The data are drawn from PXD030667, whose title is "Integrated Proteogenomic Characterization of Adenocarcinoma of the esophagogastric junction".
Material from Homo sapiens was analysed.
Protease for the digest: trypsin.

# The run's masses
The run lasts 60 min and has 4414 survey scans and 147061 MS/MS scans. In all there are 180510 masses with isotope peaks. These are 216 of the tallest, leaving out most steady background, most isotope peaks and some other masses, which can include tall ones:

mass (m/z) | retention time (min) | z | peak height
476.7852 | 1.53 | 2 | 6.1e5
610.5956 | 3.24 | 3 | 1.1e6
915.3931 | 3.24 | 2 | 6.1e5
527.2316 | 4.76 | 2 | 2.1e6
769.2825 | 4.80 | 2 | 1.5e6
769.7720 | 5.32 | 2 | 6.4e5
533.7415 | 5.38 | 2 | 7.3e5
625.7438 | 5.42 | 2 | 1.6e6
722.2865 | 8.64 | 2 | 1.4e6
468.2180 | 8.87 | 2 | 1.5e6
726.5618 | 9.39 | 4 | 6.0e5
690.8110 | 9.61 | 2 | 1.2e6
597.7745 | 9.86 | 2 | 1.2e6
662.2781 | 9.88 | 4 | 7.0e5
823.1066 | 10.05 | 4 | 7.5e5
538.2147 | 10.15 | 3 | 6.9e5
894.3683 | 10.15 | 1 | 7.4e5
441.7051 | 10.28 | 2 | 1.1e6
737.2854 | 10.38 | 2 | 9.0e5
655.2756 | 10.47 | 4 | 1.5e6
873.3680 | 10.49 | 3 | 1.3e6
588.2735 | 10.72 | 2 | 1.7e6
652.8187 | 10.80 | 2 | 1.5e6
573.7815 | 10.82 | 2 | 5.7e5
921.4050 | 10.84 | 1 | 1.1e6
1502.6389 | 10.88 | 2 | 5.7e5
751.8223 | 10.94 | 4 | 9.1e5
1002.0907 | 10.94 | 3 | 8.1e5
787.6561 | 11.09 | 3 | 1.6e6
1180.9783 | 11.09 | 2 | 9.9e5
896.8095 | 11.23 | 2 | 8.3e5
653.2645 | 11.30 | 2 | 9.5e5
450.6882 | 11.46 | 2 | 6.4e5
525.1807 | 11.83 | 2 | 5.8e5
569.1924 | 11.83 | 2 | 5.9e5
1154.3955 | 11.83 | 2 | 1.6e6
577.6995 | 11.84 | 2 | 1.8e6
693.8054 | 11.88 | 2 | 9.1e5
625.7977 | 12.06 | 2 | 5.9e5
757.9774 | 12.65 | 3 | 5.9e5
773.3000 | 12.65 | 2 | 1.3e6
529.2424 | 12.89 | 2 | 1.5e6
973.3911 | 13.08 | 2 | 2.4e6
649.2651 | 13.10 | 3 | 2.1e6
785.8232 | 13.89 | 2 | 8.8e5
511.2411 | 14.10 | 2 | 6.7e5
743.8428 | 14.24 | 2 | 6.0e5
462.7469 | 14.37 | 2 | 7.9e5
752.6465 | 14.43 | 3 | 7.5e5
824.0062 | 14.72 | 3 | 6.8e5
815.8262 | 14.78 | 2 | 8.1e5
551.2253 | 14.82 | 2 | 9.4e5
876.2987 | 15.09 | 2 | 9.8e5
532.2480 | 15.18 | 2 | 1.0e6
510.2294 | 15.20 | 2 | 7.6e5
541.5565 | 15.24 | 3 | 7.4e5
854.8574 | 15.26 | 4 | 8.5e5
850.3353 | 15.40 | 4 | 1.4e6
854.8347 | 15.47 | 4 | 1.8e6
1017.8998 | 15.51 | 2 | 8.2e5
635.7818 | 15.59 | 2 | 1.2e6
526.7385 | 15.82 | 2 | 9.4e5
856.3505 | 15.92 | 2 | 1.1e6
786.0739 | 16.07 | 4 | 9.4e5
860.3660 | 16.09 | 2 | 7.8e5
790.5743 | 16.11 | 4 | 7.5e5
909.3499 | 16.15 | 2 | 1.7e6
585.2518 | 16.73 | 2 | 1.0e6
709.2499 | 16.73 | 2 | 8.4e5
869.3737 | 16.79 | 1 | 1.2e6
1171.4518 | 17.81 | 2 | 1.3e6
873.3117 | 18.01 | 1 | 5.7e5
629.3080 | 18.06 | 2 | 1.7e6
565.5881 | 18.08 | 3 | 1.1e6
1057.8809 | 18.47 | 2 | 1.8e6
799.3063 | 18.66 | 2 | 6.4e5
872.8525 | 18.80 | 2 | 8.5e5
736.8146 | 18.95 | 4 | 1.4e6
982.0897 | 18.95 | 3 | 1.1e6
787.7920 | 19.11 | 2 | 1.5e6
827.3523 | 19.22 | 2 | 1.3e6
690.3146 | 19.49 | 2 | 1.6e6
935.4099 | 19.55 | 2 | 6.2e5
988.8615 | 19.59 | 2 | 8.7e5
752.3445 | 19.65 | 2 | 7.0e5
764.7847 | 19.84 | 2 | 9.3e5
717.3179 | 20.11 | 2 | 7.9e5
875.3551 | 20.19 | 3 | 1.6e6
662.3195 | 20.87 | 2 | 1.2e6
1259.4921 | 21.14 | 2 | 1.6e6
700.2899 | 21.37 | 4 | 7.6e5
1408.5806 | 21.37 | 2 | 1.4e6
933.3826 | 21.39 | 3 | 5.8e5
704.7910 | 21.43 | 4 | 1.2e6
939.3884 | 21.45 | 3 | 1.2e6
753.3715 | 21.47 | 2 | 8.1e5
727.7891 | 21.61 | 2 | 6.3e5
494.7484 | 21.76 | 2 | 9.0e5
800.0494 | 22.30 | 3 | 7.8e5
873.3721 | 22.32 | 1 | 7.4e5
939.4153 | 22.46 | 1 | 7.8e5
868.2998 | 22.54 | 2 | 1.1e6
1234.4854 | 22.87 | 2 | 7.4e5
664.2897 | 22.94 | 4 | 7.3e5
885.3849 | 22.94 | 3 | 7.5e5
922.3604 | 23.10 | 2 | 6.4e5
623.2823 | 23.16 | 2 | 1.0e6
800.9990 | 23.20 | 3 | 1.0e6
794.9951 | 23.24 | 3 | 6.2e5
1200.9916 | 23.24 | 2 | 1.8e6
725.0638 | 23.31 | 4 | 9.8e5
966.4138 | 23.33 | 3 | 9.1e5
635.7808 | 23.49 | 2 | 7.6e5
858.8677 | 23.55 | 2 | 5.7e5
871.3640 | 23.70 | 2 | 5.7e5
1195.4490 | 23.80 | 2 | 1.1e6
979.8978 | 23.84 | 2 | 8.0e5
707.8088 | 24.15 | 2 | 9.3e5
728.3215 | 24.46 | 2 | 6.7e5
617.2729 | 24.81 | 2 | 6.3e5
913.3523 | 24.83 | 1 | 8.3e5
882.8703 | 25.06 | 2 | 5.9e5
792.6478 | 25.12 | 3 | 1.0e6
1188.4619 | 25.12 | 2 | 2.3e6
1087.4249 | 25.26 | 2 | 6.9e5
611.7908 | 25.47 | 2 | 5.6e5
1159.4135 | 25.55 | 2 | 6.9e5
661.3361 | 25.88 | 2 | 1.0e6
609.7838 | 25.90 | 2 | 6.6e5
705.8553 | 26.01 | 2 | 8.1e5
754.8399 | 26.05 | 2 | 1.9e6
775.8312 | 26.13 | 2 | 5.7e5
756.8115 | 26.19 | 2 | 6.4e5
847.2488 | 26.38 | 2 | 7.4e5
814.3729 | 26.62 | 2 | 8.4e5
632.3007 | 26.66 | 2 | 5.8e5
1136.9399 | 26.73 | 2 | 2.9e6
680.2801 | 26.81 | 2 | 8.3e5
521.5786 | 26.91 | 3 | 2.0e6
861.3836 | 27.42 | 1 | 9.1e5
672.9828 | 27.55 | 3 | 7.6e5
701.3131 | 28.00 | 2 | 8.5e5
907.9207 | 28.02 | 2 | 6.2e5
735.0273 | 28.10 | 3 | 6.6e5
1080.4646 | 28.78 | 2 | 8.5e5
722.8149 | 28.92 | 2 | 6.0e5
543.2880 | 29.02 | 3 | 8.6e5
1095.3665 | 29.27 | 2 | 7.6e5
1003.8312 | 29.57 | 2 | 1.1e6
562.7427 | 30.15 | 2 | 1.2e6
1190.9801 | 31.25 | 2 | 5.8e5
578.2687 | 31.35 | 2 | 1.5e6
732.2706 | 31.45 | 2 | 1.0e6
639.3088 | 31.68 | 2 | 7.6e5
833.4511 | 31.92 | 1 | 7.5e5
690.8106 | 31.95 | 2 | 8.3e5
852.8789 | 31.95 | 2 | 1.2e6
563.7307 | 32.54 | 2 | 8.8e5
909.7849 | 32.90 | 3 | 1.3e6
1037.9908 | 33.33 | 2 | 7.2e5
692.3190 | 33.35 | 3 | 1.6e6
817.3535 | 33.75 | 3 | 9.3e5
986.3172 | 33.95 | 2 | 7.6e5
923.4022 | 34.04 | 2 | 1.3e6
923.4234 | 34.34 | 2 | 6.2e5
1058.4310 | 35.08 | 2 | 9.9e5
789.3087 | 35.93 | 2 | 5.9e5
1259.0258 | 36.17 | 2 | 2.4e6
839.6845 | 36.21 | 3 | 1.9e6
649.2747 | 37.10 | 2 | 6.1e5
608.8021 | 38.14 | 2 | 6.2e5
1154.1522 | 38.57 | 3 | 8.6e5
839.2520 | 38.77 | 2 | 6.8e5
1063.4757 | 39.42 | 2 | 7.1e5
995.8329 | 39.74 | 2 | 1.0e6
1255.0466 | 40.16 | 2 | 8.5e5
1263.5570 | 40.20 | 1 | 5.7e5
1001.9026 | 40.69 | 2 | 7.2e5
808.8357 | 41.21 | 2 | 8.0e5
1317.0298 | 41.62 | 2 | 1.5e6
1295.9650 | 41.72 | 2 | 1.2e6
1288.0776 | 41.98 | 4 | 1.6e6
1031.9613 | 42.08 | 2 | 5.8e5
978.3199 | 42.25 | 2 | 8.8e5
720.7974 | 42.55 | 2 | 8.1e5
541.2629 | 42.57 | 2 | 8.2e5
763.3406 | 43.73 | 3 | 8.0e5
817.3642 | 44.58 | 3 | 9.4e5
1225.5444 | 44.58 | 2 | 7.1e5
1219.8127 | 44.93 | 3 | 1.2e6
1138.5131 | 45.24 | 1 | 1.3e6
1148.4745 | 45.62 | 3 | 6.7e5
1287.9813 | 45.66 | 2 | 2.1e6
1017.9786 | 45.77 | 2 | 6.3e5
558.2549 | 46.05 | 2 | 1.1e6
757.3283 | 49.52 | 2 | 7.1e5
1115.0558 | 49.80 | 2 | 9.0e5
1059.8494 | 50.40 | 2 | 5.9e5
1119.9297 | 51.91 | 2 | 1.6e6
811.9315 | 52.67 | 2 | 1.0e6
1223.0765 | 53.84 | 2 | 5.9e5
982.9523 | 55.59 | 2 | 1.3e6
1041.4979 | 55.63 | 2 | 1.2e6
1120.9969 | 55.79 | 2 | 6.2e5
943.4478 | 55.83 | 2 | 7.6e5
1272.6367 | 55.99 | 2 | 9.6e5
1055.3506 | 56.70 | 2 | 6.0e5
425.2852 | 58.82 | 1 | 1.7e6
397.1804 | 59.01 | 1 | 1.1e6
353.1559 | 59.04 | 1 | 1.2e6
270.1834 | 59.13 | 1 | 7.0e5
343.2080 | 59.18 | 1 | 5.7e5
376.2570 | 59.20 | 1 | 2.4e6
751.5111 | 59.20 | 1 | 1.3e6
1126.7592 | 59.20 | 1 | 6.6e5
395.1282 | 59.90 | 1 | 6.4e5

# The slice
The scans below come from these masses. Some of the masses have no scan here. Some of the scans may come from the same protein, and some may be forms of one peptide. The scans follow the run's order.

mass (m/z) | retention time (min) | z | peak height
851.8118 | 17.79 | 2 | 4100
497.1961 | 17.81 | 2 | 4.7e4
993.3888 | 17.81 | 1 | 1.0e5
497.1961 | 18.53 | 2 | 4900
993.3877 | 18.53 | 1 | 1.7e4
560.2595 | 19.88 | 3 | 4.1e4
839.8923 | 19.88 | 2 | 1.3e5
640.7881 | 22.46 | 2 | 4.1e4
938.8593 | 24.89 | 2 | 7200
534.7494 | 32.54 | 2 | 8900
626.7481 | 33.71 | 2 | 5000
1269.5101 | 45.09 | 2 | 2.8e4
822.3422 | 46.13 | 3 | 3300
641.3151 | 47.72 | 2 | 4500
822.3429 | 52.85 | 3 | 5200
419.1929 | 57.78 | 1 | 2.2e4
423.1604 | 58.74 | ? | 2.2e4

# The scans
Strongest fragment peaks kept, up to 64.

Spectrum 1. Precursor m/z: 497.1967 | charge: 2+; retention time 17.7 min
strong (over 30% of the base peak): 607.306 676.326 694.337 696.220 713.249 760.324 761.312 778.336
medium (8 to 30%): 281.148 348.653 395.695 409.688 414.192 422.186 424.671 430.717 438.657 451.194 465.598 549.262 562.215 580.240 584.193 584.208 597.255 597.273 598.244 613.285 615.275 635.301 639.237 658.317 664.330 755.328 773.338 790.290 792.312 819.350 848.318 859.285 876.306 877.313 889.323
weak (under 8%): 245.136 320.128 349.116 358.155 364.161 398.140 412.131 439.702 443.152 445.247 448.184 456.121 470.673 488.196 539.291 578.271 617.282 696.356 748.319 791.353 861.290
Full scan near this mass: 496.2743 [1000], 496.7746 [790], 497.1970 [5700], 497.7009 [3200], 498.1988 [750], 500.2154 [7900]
Peak annotations:
281.148 → y2 +YV
792.312 → y6
584.208 → b5
713.249 → b6 +E
876.306 → b7 +Y
438.657 → b7^2
607.306 → y5-H3PO4
694.337 → y6-H3PO4
889.323 → y7-NH3
615.275 → b6-H3PO4
696.220 → b6-NH3
778.336 → b7-H3PO4
859.285 → b7-NH3
848.318 → a7
488.196 → parent-H2O^2
Proposed sequence: SNSS[Phospho]KEYV 0.65; or SNS[Phospho]SKEYV 0.30
Positional isomers that this scan does not fully resolve.
Protein: Claudin-7 (CLDN7, O95471)

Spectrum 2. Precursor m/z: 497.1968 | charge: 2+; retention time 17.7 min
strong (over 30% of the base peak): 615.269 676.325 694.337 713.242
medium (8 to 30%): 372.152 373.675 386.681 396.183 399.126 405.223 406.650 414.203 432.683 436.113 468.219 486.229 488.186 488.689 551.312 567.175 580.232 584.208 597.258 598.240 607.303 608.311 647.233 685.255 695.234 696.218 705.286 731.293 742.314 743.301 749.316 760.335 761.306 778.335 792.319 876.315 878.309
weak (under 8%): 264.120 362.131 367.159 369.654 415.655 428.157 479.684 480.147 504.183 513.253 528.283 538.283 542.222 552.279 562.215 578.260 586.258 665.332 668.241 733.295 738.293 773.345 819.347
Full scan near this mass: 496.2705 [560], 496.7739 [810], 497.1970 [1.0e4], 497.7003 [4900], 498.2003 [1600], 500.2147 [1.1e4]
Peak annotations:
538.283 → y4
705.286 → y5 +S[Phospho]
792.319 → y6 +S
584.208 → b5
876.315 → b7 +EY
607.303 → y5-H3PO4
694.337 → y6-H3PO4
486.229 → b5-H3PO4
615.269 → b6-H3PO4
695.234 → b6-H2O
696.218 → b6-NH3
778.335 → b7-H3PO4
488.689 → parent-NH3^2
Proposed sequence: SNSS[Phospho]KEYV 0.95
Protein: Claudin-7 (CLDN7, O95471)

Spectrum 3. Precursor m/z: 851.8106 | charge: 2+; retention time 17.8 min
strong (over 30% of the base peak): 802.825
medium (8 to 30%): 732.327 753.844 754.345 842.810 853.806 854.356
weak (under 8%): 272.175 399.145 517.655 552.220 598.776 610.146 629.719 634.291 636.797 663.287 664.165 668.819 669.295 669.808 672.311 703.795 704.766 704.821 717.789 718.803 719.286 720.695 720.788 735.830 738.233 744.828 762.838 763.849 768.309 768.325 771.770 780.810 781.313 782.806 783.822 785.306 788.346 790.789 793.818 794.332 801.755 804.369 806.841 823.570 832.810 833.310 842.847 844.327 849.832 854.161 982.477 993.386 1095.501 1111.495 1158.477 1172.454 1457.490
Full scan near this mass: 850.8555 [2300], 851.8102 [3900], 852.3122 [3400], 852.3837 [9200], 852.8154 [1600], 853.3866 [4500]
Peak annotations:
1095.501 → y9
598.776 → y10^2 +T
634.291 → y11^2 +A
717.789 → y12^2 +S[Phospho]
768.325 → y13^2 +T
1457.490 → b12
668.819 → y12-H3PO4^2
802.825 → parent-H3PO4^2
842.810 → parent-H2O^2
Proposed sequence: S[Phospho]TS[Phospho]ATDTHHVEMAR 0.75; or ST[Phospho]S[Phospho]ATDTHHVEMAR 0.10
Positional isomers that this scan does not fully resolve.
Protein: Branched-chain alpha-ketoacid dehydrogenase kinase (BCKDK, O14874)

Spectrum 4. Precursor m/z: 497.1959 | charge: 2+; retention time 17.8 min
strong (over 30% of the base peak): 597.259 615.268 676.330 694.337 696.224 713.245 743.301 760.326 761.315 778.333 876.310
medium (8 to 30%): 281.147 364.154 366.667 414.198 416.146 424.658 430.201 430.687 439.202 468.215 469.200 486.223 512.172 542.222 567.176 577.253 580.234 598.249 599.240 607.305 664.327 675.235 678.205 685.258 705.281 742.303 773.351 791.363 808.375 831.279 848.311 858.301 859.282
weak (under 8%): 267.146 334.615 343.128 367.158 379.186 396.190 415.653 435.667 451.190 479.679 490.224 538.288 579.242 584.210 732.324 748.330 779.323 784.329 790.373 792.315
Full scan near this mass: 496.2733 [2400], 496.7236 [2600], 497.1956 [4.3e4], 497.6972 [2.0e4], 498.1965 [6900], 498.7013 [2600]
Same precursor as scan 2 and at about the same time. Shared peaks include that scan's b5, b7, y4, y5 and y6.
Peak annotations:
281.147 → y2 +YV
538.288 → y4 +KE
705.281 → y5 +S[Phospho]
792.315 → y6 +S
584.210 → b5
713.245 → b6 +E
876.310 → b7 +Y
607.305 → y5-H3PO4
694.337 → y6-H3PO4
808.375 → y7-H3PO4
486.223 → b5-H3PO4
567.176 → b5-NH3
615.268 → b6-H3PO4
696.224 → b6-NH3
778.333 → b7-H3PO4
858.301 → b7-H2O
859.282 → b7-NH3
848.311 → a7
512.172 → SS[Phospho]KE internal
Proposed sequence: SNSS[Phospho]KEYV 0.90; or SNS[Phospho]SKEYV 0.05
Positional isomers that this scan does not fully resolve.
Protein: Claudin-7 (CLDN7, O95471)

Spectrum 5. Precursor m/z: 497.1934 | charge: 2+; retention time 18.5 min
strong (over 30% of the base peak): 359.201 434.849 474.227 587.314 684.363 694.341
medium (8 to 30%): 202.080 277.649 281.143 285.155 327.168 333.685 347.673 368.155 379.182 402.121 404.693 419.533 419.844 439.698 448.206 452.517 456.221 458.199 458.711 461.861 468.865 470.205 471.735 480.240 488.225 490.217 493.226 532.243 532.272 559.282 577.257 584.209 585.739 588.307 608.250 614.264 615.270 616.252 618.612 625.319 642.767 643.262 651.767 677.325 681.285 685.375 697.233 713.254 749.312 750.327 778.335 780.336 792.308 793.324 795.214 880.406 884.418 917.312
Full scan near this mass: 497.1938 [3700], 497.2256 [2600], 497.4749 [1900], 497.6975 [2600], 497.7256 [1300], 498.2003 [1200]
Same precursor as scan 4. A modification may sit on another residue here, which would move the fragments between the two sites. Shared peaks include scan 4's b5, b6 and y6.
Peak annotations:
625.319 → y5
792.308 → y6 +S[Phospho]
202.080 → b2 +SN
584.209 → b5 +S[Phospho]SK
713.254 → b6 +E
694.341 → y6-H3PO4
347.673 → y6-H3PO4^2
404.693 → y7-H3PO4^2
615.270 → b6-H3PO4
778.335 → b7-H3PO4
448.206 → parent-H3PO4^2
Proposed sequence: SNS[Phospho]SKEYV 0.95
Protein: Claudin-7 (CLDN7, O95471)

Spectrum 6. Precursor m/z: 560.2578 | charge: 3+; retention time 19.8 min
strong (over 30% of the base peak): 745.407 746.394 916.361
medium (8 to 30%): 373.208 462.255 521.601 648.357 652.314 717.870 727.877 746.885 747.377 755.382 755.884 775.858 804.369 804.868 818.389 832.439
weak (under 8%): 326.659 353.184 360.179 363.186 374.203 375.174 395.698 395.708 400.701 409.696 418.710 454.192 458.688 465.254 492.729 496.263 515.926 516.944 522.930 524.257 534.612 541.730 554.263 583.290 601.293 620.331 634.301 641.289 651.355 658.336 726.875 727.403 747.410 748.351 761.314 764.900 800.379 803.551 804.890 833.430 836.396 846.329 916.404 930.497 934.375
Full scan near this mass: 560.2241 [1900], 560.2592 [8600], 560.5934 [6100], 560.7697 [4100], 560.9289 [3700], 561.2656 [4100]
Peak annotations:
363.186 → y3 +SEK
462.255 → y4 +V
648.357 → y6 +SV
745.407 → y7 +P
373.208 → y7^2
832.439 → y8 +S
465.254 → y9^2 +P
775.858 → y15^2
804.369 → y16^2 +G
496.263 → b6
583.290 → b7 +S
934.375 → b10 +S[Phospho]PS
727.403 → y7-H2O
726.875 → y15-H3PO4^2
755.382 → y16-H3PO4^2
652.314 → b8-H3PO4
326.659 → b8-H3PO4^2
836.396 → b10-H3PO4
916.361 → b10-H2O
418.710 → b10-H3PO4^2
458.688 → b10-H2O^2
554.263 → parent-H2O^3
755.884 → y16-H3PO4^2 M+1
804.868 → y16^2 M+1
Proposed sequence: AGGGRPSS[Phospho]PSPSVVSEK 0.95
Protein: Calcium-dependent secretion activator 1 (CADPS, Q9ULU8)

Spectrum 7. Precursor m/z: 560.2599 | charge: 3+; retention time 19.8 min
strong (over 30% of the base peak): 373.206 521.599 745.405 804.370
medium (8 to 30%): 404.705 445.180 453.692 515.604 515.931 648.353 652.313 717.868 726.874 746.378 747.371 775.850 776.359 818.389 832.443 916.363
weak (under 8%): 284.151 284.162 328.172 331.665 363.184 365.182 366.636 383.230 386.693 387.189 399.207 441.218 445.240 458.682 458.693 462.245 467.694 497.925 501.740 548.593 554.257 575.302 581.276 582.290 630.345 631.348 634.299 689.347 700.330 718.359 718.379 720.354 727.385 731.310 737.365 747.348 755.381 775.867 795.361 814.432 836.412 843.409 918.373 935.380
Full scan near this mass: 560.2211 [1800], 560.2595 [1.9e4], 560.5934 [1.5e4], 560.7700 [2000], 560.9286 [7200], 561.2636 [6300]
Same precursor as scan 6 and at about the same time. The peaks in common include scan 6's y3, y6, y7, y7^2, y8, y15^2 and y16^2.
Peak annotations:
363.184 → y3 +SEK
648.353 → y6 +SVV
745.405 → y7 +P
373.206 → y7^2
832.443 → y8 +S
747.348 → y14^2
775.867 → y15^2 +G
804.370 → y16^2 +G
399.207 → b5
467.694 → b10^2
630.345 → y6-H2O
814.432 → y8-H2O
726.874 → y15-H3PO4^2
755.381 → y16-H3PO4^2
795.361 → y16-H2O^2
652.313 → b8-H3PO4
916.363 → b10-H2O
458.682 → b10-H2O^2
554.257 → parent-H2O^3
328.172 → GGGR internal
Proposed sequence: AGGGRPSS[Phospho]PSPSVVSEK 0.70; or AGGGRPS[Phospho]SPSPSVVSEK 0.25
Positional isomers that this scan does not fully resolve.
Protein: Calcium-dependent secretion activator 1 (CADPS, Q9ULU8)

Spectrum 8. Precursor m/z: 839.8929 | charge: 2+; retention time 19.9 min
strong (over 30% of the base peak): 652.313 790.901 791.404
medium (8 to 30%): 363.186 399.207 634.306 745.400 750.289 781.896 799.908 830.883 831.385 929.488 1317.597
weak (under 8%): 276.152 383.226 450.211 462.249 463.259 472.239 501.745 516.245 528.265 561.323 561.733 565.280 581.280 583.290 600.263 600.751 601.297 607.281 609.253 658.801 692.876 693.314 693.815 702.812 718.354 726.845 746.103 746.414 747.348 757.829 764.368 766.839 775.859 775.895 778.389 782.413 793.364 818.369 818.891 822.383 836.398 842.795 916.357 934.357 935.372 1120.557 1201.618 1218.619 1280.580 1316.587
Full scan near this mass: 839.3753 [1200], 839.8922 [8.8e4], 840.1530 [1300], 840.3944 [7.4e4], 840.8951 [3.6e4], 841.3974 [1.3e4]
Same neutral mass as scan 6, at another charge and at about the same time. Recurring here: that scan's b7, b10, y3, y4, y7 and y15^2.
Peak annotations:
276.152 → y2 +EK
363.186 → y3 +S
462.249 → y4 +V
561.323 → y5 +V
745.400 → y7 +PS
929.488 → y9 +PS
1280.580 → y12 +PSS[Phospho]
747.348 → y14^2 +GR
775.859 → y15^2 +G
399.207 → b5
583.290 → b7 +PS
750.289 → b8 +S[Phospho]
934.357 → b10 +PS
1316.587 → b14
658.801 → b14^2
766.839 → b16^2 +SE
565.280 → b7-H2O
652.313 → b8-H3PO4
836.398 → b10-H3PO4
916.357 → b10-H2O
600.263 → b13-H2O^2
600.751 → b13-NH3^2
1218.619 → b14-H3PO4
693.314 → b15-H2O^2
757.829 → b16-H2O^2
790.901 → parent-H3PO4^2
830.883 → parent-H2O^2
831.385 → parent-NH3^2
383.226 → PSVV internal
693.815 → b15-H2O^2 M+1
791.404 → parent-H3PO4^2 M+1
1317.597 → b14 M+1
Proposed sequence: AGGGRPSS[Phospho]PSPSVVSEK 0.98
Protein: Calcium-dependent secretion activator 1 (CADPS, Q9ULU8)

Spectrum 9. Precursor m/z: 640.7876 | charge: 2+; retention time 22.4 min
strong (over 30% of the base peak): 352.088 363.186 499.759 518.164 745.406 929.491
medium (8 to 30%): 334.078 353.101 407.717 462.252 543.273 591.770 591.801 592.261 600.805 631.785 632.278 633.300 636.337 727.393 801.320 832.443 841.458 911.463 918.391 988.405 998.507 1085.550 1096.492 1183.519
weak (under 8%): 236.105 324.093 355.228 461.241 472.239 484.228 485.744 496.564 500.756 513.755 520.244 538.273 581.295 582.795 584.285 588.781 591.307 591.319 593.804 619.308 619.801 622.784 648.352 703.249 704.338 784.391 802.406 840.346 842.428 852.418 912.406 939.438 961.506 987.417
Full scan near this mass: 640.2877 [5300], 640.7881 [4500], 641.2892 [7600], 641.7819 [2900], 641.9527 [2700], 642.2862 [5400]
Relative to scan 6, the neutral mass is about 398.19 Da lighter. The peaks in common include that scan's y3, y4, y6, y7 and y8.
Peak annotations:
363.186 → y3 +SEK
462.252 → y4 +V
648.352 → y6 +SV
745.406 → y7 +P
832.443 → y8 +S
929.491 → y9 +P
1096.492 → y10 +S[Phospho]
1183.519 → y11 +S
592.261 → y11^2
352.088 → b3 +PSS[Phospho]
918.391 → b9
727.393 → y7-H2O
407.717 → y8-H2O^2
998.507 → y10-H3PO4
499.759 → y10-H3PO4^2
1085.550 → y11-H3PO4
543.273 → y11-H3PO4^2
334.078 → b3-H2O
518.164 → b5-H2O
801.320 → b8-H2O
987.417 → b10-H2O
324.093 → a3
591.801 → parent-H3PO4^2
631.785 → parent-H2O^2
632.278 → parent-NH3^2
Proposed sequence: PSS[Phospho]PSPSVVSEK 0.99
Protein: Calcium-dependent secretion activator 1 (CADPS, Q9ULU8)

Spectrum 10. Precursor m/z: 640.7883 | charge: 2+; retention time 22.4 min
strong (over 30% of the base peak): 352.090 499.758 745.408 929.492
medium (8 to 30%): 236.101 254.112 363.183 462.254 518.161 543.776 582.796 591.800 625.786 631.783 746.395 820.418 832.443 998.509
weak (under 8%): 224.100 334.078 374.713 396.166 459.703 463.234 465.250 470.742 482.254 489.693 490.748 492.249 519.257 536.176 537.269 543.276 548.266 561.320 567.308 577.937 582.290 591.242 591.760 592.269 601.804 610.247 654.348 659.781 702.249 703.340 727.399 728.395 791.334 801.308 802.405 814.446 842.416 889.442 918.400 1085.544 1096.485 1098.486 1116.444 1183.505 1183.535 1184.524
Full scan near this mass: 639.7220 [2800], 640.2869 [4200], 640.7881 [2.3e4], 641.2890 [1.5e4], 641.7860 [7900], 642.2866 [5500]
The same precursor as scan 9 and at about the same time. Shared peaks include scan 9's y3, y4, y7, y8, y9, y10, y11 and y11^2.
Peak annotations:
363.183 → y3 +SEK
462.254 → y4 +V
561.320 → y5 +V
745.408 → y7 +PS
832.443 → y8 +S
929.492 → y9 +P
465.250 → y9^2
1096.485 → y10 +S[Phospho]
1183.535 → y11 +S
592.269 → y11^2
352.090 → b3 +PSS[Phospho]
536.176 → b5 +PS
918.400 → b9
727.399 → y7-H2O
728.395 → y7-NH3
814.446 → y8-H2O
998.509 → y10-H3PO4
499.758 → y10-H3PO4^2
1085.544 → y11-H3PO4
543.276 → y11-H3PO4^2
254.112 → b3-H3PO4
334.078 → b3-H2O
518.161 → b5-H2O
702.249 → b7-H2O
801.308 → b8-H2O
820.418 → b9-H3PO4
1116.444 → b11-H2O
591.800 → parent-H3PO4^2
631.783 → parent-H2O^2
Proposed sequence: PSS[Phospho]PSPSVVSEK 0.99
Protein: Calcium-dependent secretion activator 1 (CADPS, Q9ULU8)

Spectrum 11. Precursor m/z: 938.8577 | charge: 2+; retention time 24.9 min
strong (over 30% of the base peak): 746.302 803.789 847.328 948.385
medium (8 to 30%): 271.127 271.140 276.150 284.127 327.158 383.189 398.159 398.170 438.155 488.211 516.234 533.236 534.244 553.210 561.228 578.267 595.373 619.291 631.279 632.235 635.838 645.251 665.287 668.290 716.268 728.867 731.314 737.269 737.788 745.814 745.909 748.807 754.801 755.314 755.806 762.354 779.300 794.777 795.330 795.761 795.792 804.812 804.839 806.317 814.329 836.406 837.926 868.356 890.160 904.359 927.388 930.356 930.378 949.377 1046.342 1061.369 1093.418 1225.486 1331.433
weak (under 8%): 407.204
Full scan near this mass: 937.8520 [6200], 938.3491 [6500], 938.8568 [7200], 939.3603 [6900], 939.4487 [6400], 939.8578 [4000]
Peak annotations:
276.150 → y2 +EK
534.244 → y4 +EE
1046.342 → y8
803.789 → y13^2
271.140 → b3 +GNV
668.290 → b7
516.234 → y4-H2O
847.328 → y7-H3PO4
948.385 → y8-H3PO4
1225.486 → y10-H3PO4
754.801 → y13-H3PO4^2
794.777 → y13-H2O^2
814.329 → b8-NH3
930.356 → parent-NH3^2
383.189 → VPDA internal
561.228 → PDANY internal
Proposed sequence: GNVPDANYTS[Phospho]DEEEEK 0.80; or GNVPDANYT[Phospho]SDEEEEK 0.05
Positional isomers that this scan does not fully resolve.
Protein: Serine/threonine-protein kinase 33 (STK33, Q9BYT3)

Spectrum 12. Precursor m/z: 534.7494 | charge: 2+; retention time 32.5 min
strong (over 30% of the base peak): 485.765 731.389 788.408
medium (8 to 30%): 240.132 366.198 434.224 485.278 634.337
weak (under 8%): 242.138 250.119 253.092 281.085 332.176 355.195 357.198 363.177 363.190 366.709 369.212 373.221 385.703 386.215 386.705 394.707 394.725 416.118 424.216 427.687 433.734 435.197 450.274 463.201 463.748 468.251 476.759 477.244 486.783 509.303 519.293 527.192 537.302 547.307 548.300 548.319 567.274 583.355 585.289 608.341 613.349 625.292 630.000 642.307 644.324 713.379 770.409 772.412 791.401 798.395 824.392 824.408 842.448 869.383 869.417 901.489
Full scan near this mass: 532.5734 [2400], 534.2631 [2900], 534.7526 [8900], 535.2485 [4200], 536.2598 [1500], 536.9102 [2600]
Peak annotations:
363.190 → y3 +TDK
434.224 → y4 +A
547.307 → y5 +L
634.337 → y6 +S
731.389 → y7 +P
366.198 → y7^2
788.408 → y8 +G
394.707 → y8^2
901.489 → y9 +L
281.085 → b2 +S[Phospho]L
713.379 → y7-H2O
357.198 → y7-H2O^2
770.409 → y8-H2O
385.703 → y8-H2O^2
240.132 → b3-H3PO4
424.216 → b5-H3PO4
537.302 → b6-H3PO4
608.341 → b7-H3PO4
824.408 → b9-H3PO4
253.092 → a2
485.765 → parent-H3PO4^2
355.195 → LGPS internal
369.212 → PSLA internal
585.289 → PSLATD internal
Proposed sequence: S[Phospho]LGPSLATDK 0.99
Protein: Thioredoxin-related transmembrane protein 1 (TMX1, Q9H3N1)

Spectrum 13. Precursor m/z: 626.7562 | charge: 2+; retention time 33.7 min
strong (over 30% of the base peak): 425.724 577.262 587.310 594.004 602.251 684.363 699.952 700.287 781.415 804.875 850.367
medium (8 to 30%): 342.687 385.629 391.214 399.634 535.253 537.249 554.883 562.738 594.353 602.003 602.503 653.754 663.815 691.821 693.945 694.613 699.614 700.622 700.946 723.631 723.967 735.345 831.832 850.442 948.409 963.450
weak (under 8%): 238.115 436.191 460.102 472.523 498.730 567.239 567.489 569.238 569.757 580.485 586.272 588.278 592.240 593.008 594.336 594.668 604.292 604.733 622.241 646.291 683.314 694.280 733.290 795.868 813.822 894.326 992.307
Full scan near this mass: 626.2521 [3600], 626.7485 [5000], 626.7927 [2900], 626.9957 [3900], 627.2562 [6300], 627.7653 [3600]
Peak annotations: -
Proposed sequence: no peptide assigned

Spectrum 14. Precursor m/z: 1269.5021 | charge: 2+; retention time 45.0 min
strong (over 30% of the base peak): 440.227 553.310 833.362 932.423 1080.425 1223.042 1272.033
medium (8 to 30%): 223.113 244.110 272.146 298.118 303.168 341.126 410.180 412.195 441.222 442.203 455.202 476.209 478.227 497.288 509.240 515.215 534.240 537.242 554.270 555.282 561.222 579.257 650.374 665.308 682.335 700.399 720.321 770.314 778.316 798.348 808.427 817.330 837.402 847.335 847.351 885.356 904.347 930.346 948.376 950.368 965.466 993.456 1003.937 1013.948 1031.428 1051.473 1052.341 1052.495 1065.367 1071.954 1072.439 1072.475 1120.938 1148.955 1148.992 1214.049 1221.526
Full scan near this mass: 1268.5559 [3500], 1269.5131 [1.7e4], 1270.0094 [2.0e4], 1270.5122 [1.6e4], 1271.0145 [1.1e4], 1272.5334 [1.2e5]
Peak annotations:
534.240 → y4
778.316 → y6 +DE
1080.425 → y18^2
476.209 → b4
833.362 → b7 +WGN
932.423 → b8 +V
847.335 → y7-H3PO4
948.376 → y8-H3PO4
930.346 → y16-NH3^2
1031.428 → y18-H3PO4^2
Proposed sequence: SYQPWGNVPDANYTS[Phospho]DEEEEK 0.85
Protein: Serine/threonine-protein kinase 33 (STK33, Q9BYT3)

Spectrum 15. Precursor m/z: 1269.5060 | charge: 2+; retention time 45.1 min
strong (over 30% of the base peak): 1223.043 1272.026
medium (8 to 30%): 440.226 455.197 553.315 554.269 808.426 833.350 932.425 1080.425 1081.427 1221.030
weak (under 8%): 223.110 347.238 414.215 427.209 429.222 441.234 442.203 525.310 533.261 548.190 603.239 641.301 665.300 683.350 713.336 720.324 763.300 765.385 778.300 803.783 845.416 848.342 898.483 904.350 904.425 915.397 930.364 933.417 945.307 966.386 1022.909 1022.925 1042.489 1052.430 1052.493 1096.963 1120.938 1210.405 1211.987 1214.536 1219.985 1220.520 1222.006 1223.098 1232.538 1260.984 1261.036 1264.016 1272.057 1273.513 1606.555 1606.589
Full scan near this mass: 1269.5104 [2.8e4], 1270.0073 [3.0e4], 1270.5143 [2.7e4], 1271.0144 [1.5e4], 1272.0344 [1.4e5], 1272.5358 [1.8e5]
Same precursor as scan 14 and at about the same time. Recurring here: scan 14's b7, b8, y6 and y18^2.
Peak annotations:
778.300 → y6
945.307 → y7 +S[Phospho]
1606.589 → y13
803.783 → y13^2
1080.425 → y18^2
833.350 → b7
932.425 → b8 +V
930.364 → y16-NH3^2
1022.909 → y17-H2O^2
915.397 → b8-NH3
223.110 → a2
904.425 → a8
1220.520 → parent-H3PO4^2
1260.984 → parent-NH3^2
1221.030 → parent-H3PO4^2 M+1
Proposed sequence: SYQPWGNVPDANYTS[Phospho]DEEEEK 0.65; or SYQPWGNVPDANY[Phospho]TSDEEEEK 0.20
Positional isomers that this scan does not fully resolve.
Protein: Serine/threonine-protein kinase 33 (STK33, Q9BYT3)

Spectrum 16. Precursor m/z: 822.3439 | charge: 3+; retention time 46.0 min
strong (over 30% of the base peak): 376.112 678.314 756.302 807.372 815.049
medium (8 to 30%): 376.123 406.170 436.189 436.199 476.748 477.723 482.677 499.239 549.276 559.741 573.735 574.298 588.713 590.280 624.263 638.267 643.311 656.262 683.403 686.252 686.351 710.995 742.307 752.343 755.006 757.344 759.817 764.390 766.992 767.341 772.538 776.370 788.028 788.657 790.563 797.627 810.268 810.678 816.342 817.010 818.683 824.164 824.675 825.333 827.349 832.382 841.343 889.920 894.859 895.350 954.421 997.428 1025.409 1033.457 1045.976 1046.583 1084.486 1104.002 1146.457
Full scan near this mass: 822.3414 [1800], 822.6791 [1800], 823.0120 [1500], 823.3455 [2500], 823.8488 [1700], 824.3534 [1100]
Peak annotations:
436.199 → y3 +M[Oxidation]NR
549.276 → y4 +I
678.314 → y5 +E
807.372 → y6 +E
954.421 → y7 +F
477.723 → y7^2
376.112 → b3 +EMD
656.262 → b11^2
756.302 → b13^2 +AE
832.382 → y14-H3PO4^2
482.677 → b8-H2O^2
499.239 → b9-H3PO4^2
1084.486 → b10-H3PO4
816.342 → parent-H2O^3
Proposed sequence: EMDTART[Phospho]PLSEAEFEEIM[Oxidation]NR 0.65; or EMDTARTPLS[Phospho]EAEFEEIM[Oxidation]NR 0.15; or EMDT[Phospho]ARTPLSEAEFEEIM[Oxidation]NR 0.10
Positional isomers that this scan does not fully resolve.
Protein: Cleavage and polyadenylation specificity factor subunit 6 (CPSF6, Q16630)

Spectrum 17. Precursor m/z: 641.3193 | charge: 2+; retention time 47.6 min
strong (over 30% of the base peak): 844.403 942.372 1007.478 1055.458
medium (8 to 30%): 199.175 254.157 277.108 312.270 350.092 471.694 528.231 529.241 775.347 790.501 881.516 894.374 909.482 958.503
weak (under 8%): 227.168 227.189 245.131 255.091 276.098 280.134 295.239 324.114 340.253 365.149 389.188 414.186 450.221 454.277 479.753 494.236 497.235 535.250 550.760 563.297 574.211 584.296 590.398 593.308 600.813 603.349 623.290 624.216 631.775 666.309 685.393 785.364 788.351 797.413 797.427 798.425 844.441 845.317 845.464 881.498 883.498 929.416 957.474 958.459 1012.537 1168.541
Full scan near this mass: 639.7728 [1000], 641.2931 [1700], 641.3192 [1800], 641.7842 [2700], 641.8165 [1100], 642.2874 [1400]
Peak annotations:
450.221 → y4
563.297 → y5 +I
845.317 → y7 +S[Phospho]D
942.372 → y8 +P
471.694 → y8^2
1055.458 → y9 +I
528.231 → y9^2
1168.541 → y10 +L
340.253 → b3 +ILI
844.403 → y8-H3PO4
957.474 → y9-H3PO4
199.175 → a2
Proposed sequence: ILIPS[Phospho]DIESSK 0.85; or ILIPSDIESS[Phospho]K 0.05; or ILIPSDIES[Phospho]SK 0.05
Positional isomers that this scan does not fully resolve.
Protein: NK-tumor recognition protein (NKTR, P30414)

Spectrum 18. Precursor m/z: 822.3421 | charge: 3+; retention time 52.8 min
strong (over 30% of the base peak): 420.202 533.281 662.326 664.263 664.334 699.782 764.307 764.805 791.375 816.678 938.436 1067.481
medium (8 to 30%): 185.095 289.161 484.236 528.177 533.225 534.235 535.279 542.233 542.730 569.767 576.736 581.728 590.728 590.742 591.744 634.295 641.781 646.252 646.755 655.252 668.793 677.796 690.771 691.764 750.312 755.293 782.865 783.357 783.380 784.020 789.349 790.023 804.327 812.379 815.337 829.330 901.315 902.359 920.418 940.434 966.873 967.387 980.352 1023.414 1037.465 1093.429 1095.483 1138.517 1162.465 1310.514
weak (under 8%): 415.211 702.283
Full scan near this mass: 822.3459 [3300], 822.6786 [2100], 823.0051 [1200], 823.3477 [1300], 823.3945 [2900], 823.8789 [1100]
Peak annotations:
289.161 → y2 +NR
420.202 → y3 +M
533.281 → y4 +I
662.326 → y5 +E
791.375 → y6 +E
938.436 → y7 +F
1067.481 → y8 +E
534.235 → y8^2
1138.517 → y9 +A
569.767 → y9^2
677.796 → y11^2 +SE
782.865 → y13^2 +PL
1037.465 → y17^2
901.315 → b7
664.263 → b11^2
699.782 → b12^2 +A
764.307 → b13^2 +E
902.359 → b15^2 +FE
966.873 → b16^2 +E
1023.414 → b17^2 +I
920.418 → y7-H2O
668.793 → y11-H2O^2
702.283 → b6-H3PO4
980.352 → b8-H2O
1093.429 → b9-H2O
590.742 → b10-H2O^2
1310.514 → b11-NH3
655.252 → b11-H2O^2
690.771 → b12-H2O^2
755.293 → b13-H2O^2
829.330 → b14-NH3^2
816.678 → parent-NH3^3
Proposed sequence: EM[Oxidation]DT[Phospho]ARTPLSEAEFEEIMNR 0.75; or EM[Oxidation]DTART[Phospho]PLSEAEFEEIMNR 0.20
Positional isomers that this scan does not fully resolve.
Protein: Cleavage and polyadenylation specificity factor subunit 6 (CPSF6, Q16630)

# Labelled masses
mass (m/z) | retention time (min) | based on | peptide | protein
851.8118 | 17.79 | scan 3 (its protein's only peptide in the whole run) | S[Phospho]TS[Phospho]ATDTHHVEMAR (site uncertain) | BCKDK (rests on one peptide)
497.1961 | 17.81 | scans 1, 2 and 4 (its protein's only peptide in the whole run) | SNSS[Phospho]KEYV | CLDN7 (rests on one peptide)
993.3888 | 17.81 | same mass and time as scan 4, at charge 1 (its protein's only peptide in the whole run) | SNSS[Phospho]KEYV (site uncertain) | CLDN7 (rests on one peptide)
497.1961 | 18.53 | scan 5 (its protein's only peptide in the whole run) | SNS[Phospho]SKEYV | CLDN7 (rests on one peptide)
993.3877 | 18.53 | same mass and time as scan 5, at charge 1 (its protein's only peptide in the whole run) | SNS[Phospho]SKEYV | CLDN7 (rests on one peptide)
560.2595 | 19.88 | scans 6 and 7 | AGGGRPSS[Phospho]PSPSVVSEK | CADPS
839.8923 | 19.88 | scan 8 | AGGGRPSS[Phospho]PSPSVVSEK | CADPS
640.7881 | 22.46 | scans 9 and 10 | PSS[Phospho]PSPSVVSEK | CADPS
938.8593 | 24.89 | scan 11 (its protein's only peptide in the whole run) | GNVPDANYTS[Phospho]DEEEEK (site uncertain) | STK33 (rests on one peptide)
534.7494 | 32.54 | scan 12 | S[Phospho]LGPSLATDK | TMX1
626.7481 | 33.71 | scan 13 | unknown | -
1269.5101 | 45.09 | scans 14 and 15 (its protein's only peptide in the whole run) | SYQPWGNVPDANYTS[Phospho]DEEEEK | STK33 (rests on one peptide)
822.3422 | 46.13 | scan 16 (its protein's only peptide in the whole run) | EMDTART[Phospho]PLSEAEFEEIM[Oxidation]NR (site uncertain) | CPSF6 (rests on one peptide)
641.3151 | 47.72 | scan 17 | ILIPS[Phospho]DIESSK (site uncertain) | NKTR
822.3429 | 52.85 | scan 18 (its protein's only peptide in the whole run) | EM[Oxidation]DT[Phospho]ARTPLSEAEFEEIMNR (site uncertain) | CPSF6 (rests on one peptide)
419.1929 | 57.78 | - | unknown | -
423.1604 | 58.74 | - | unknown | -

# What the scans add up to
- Scans 6, 7, 8, 9 and 10: 2 peptides of Calcium-dependent secretion activator 1 (CADPS, Q9ULU8). These scans cover residues 84-100 of its 1353 residues.
- Scans 11, 14 and 15: 2 peptides of Serine/threonine-protein kinase 33 (STK33, Q9BYT3). These scans cover residues 427-447 of its 514 residues.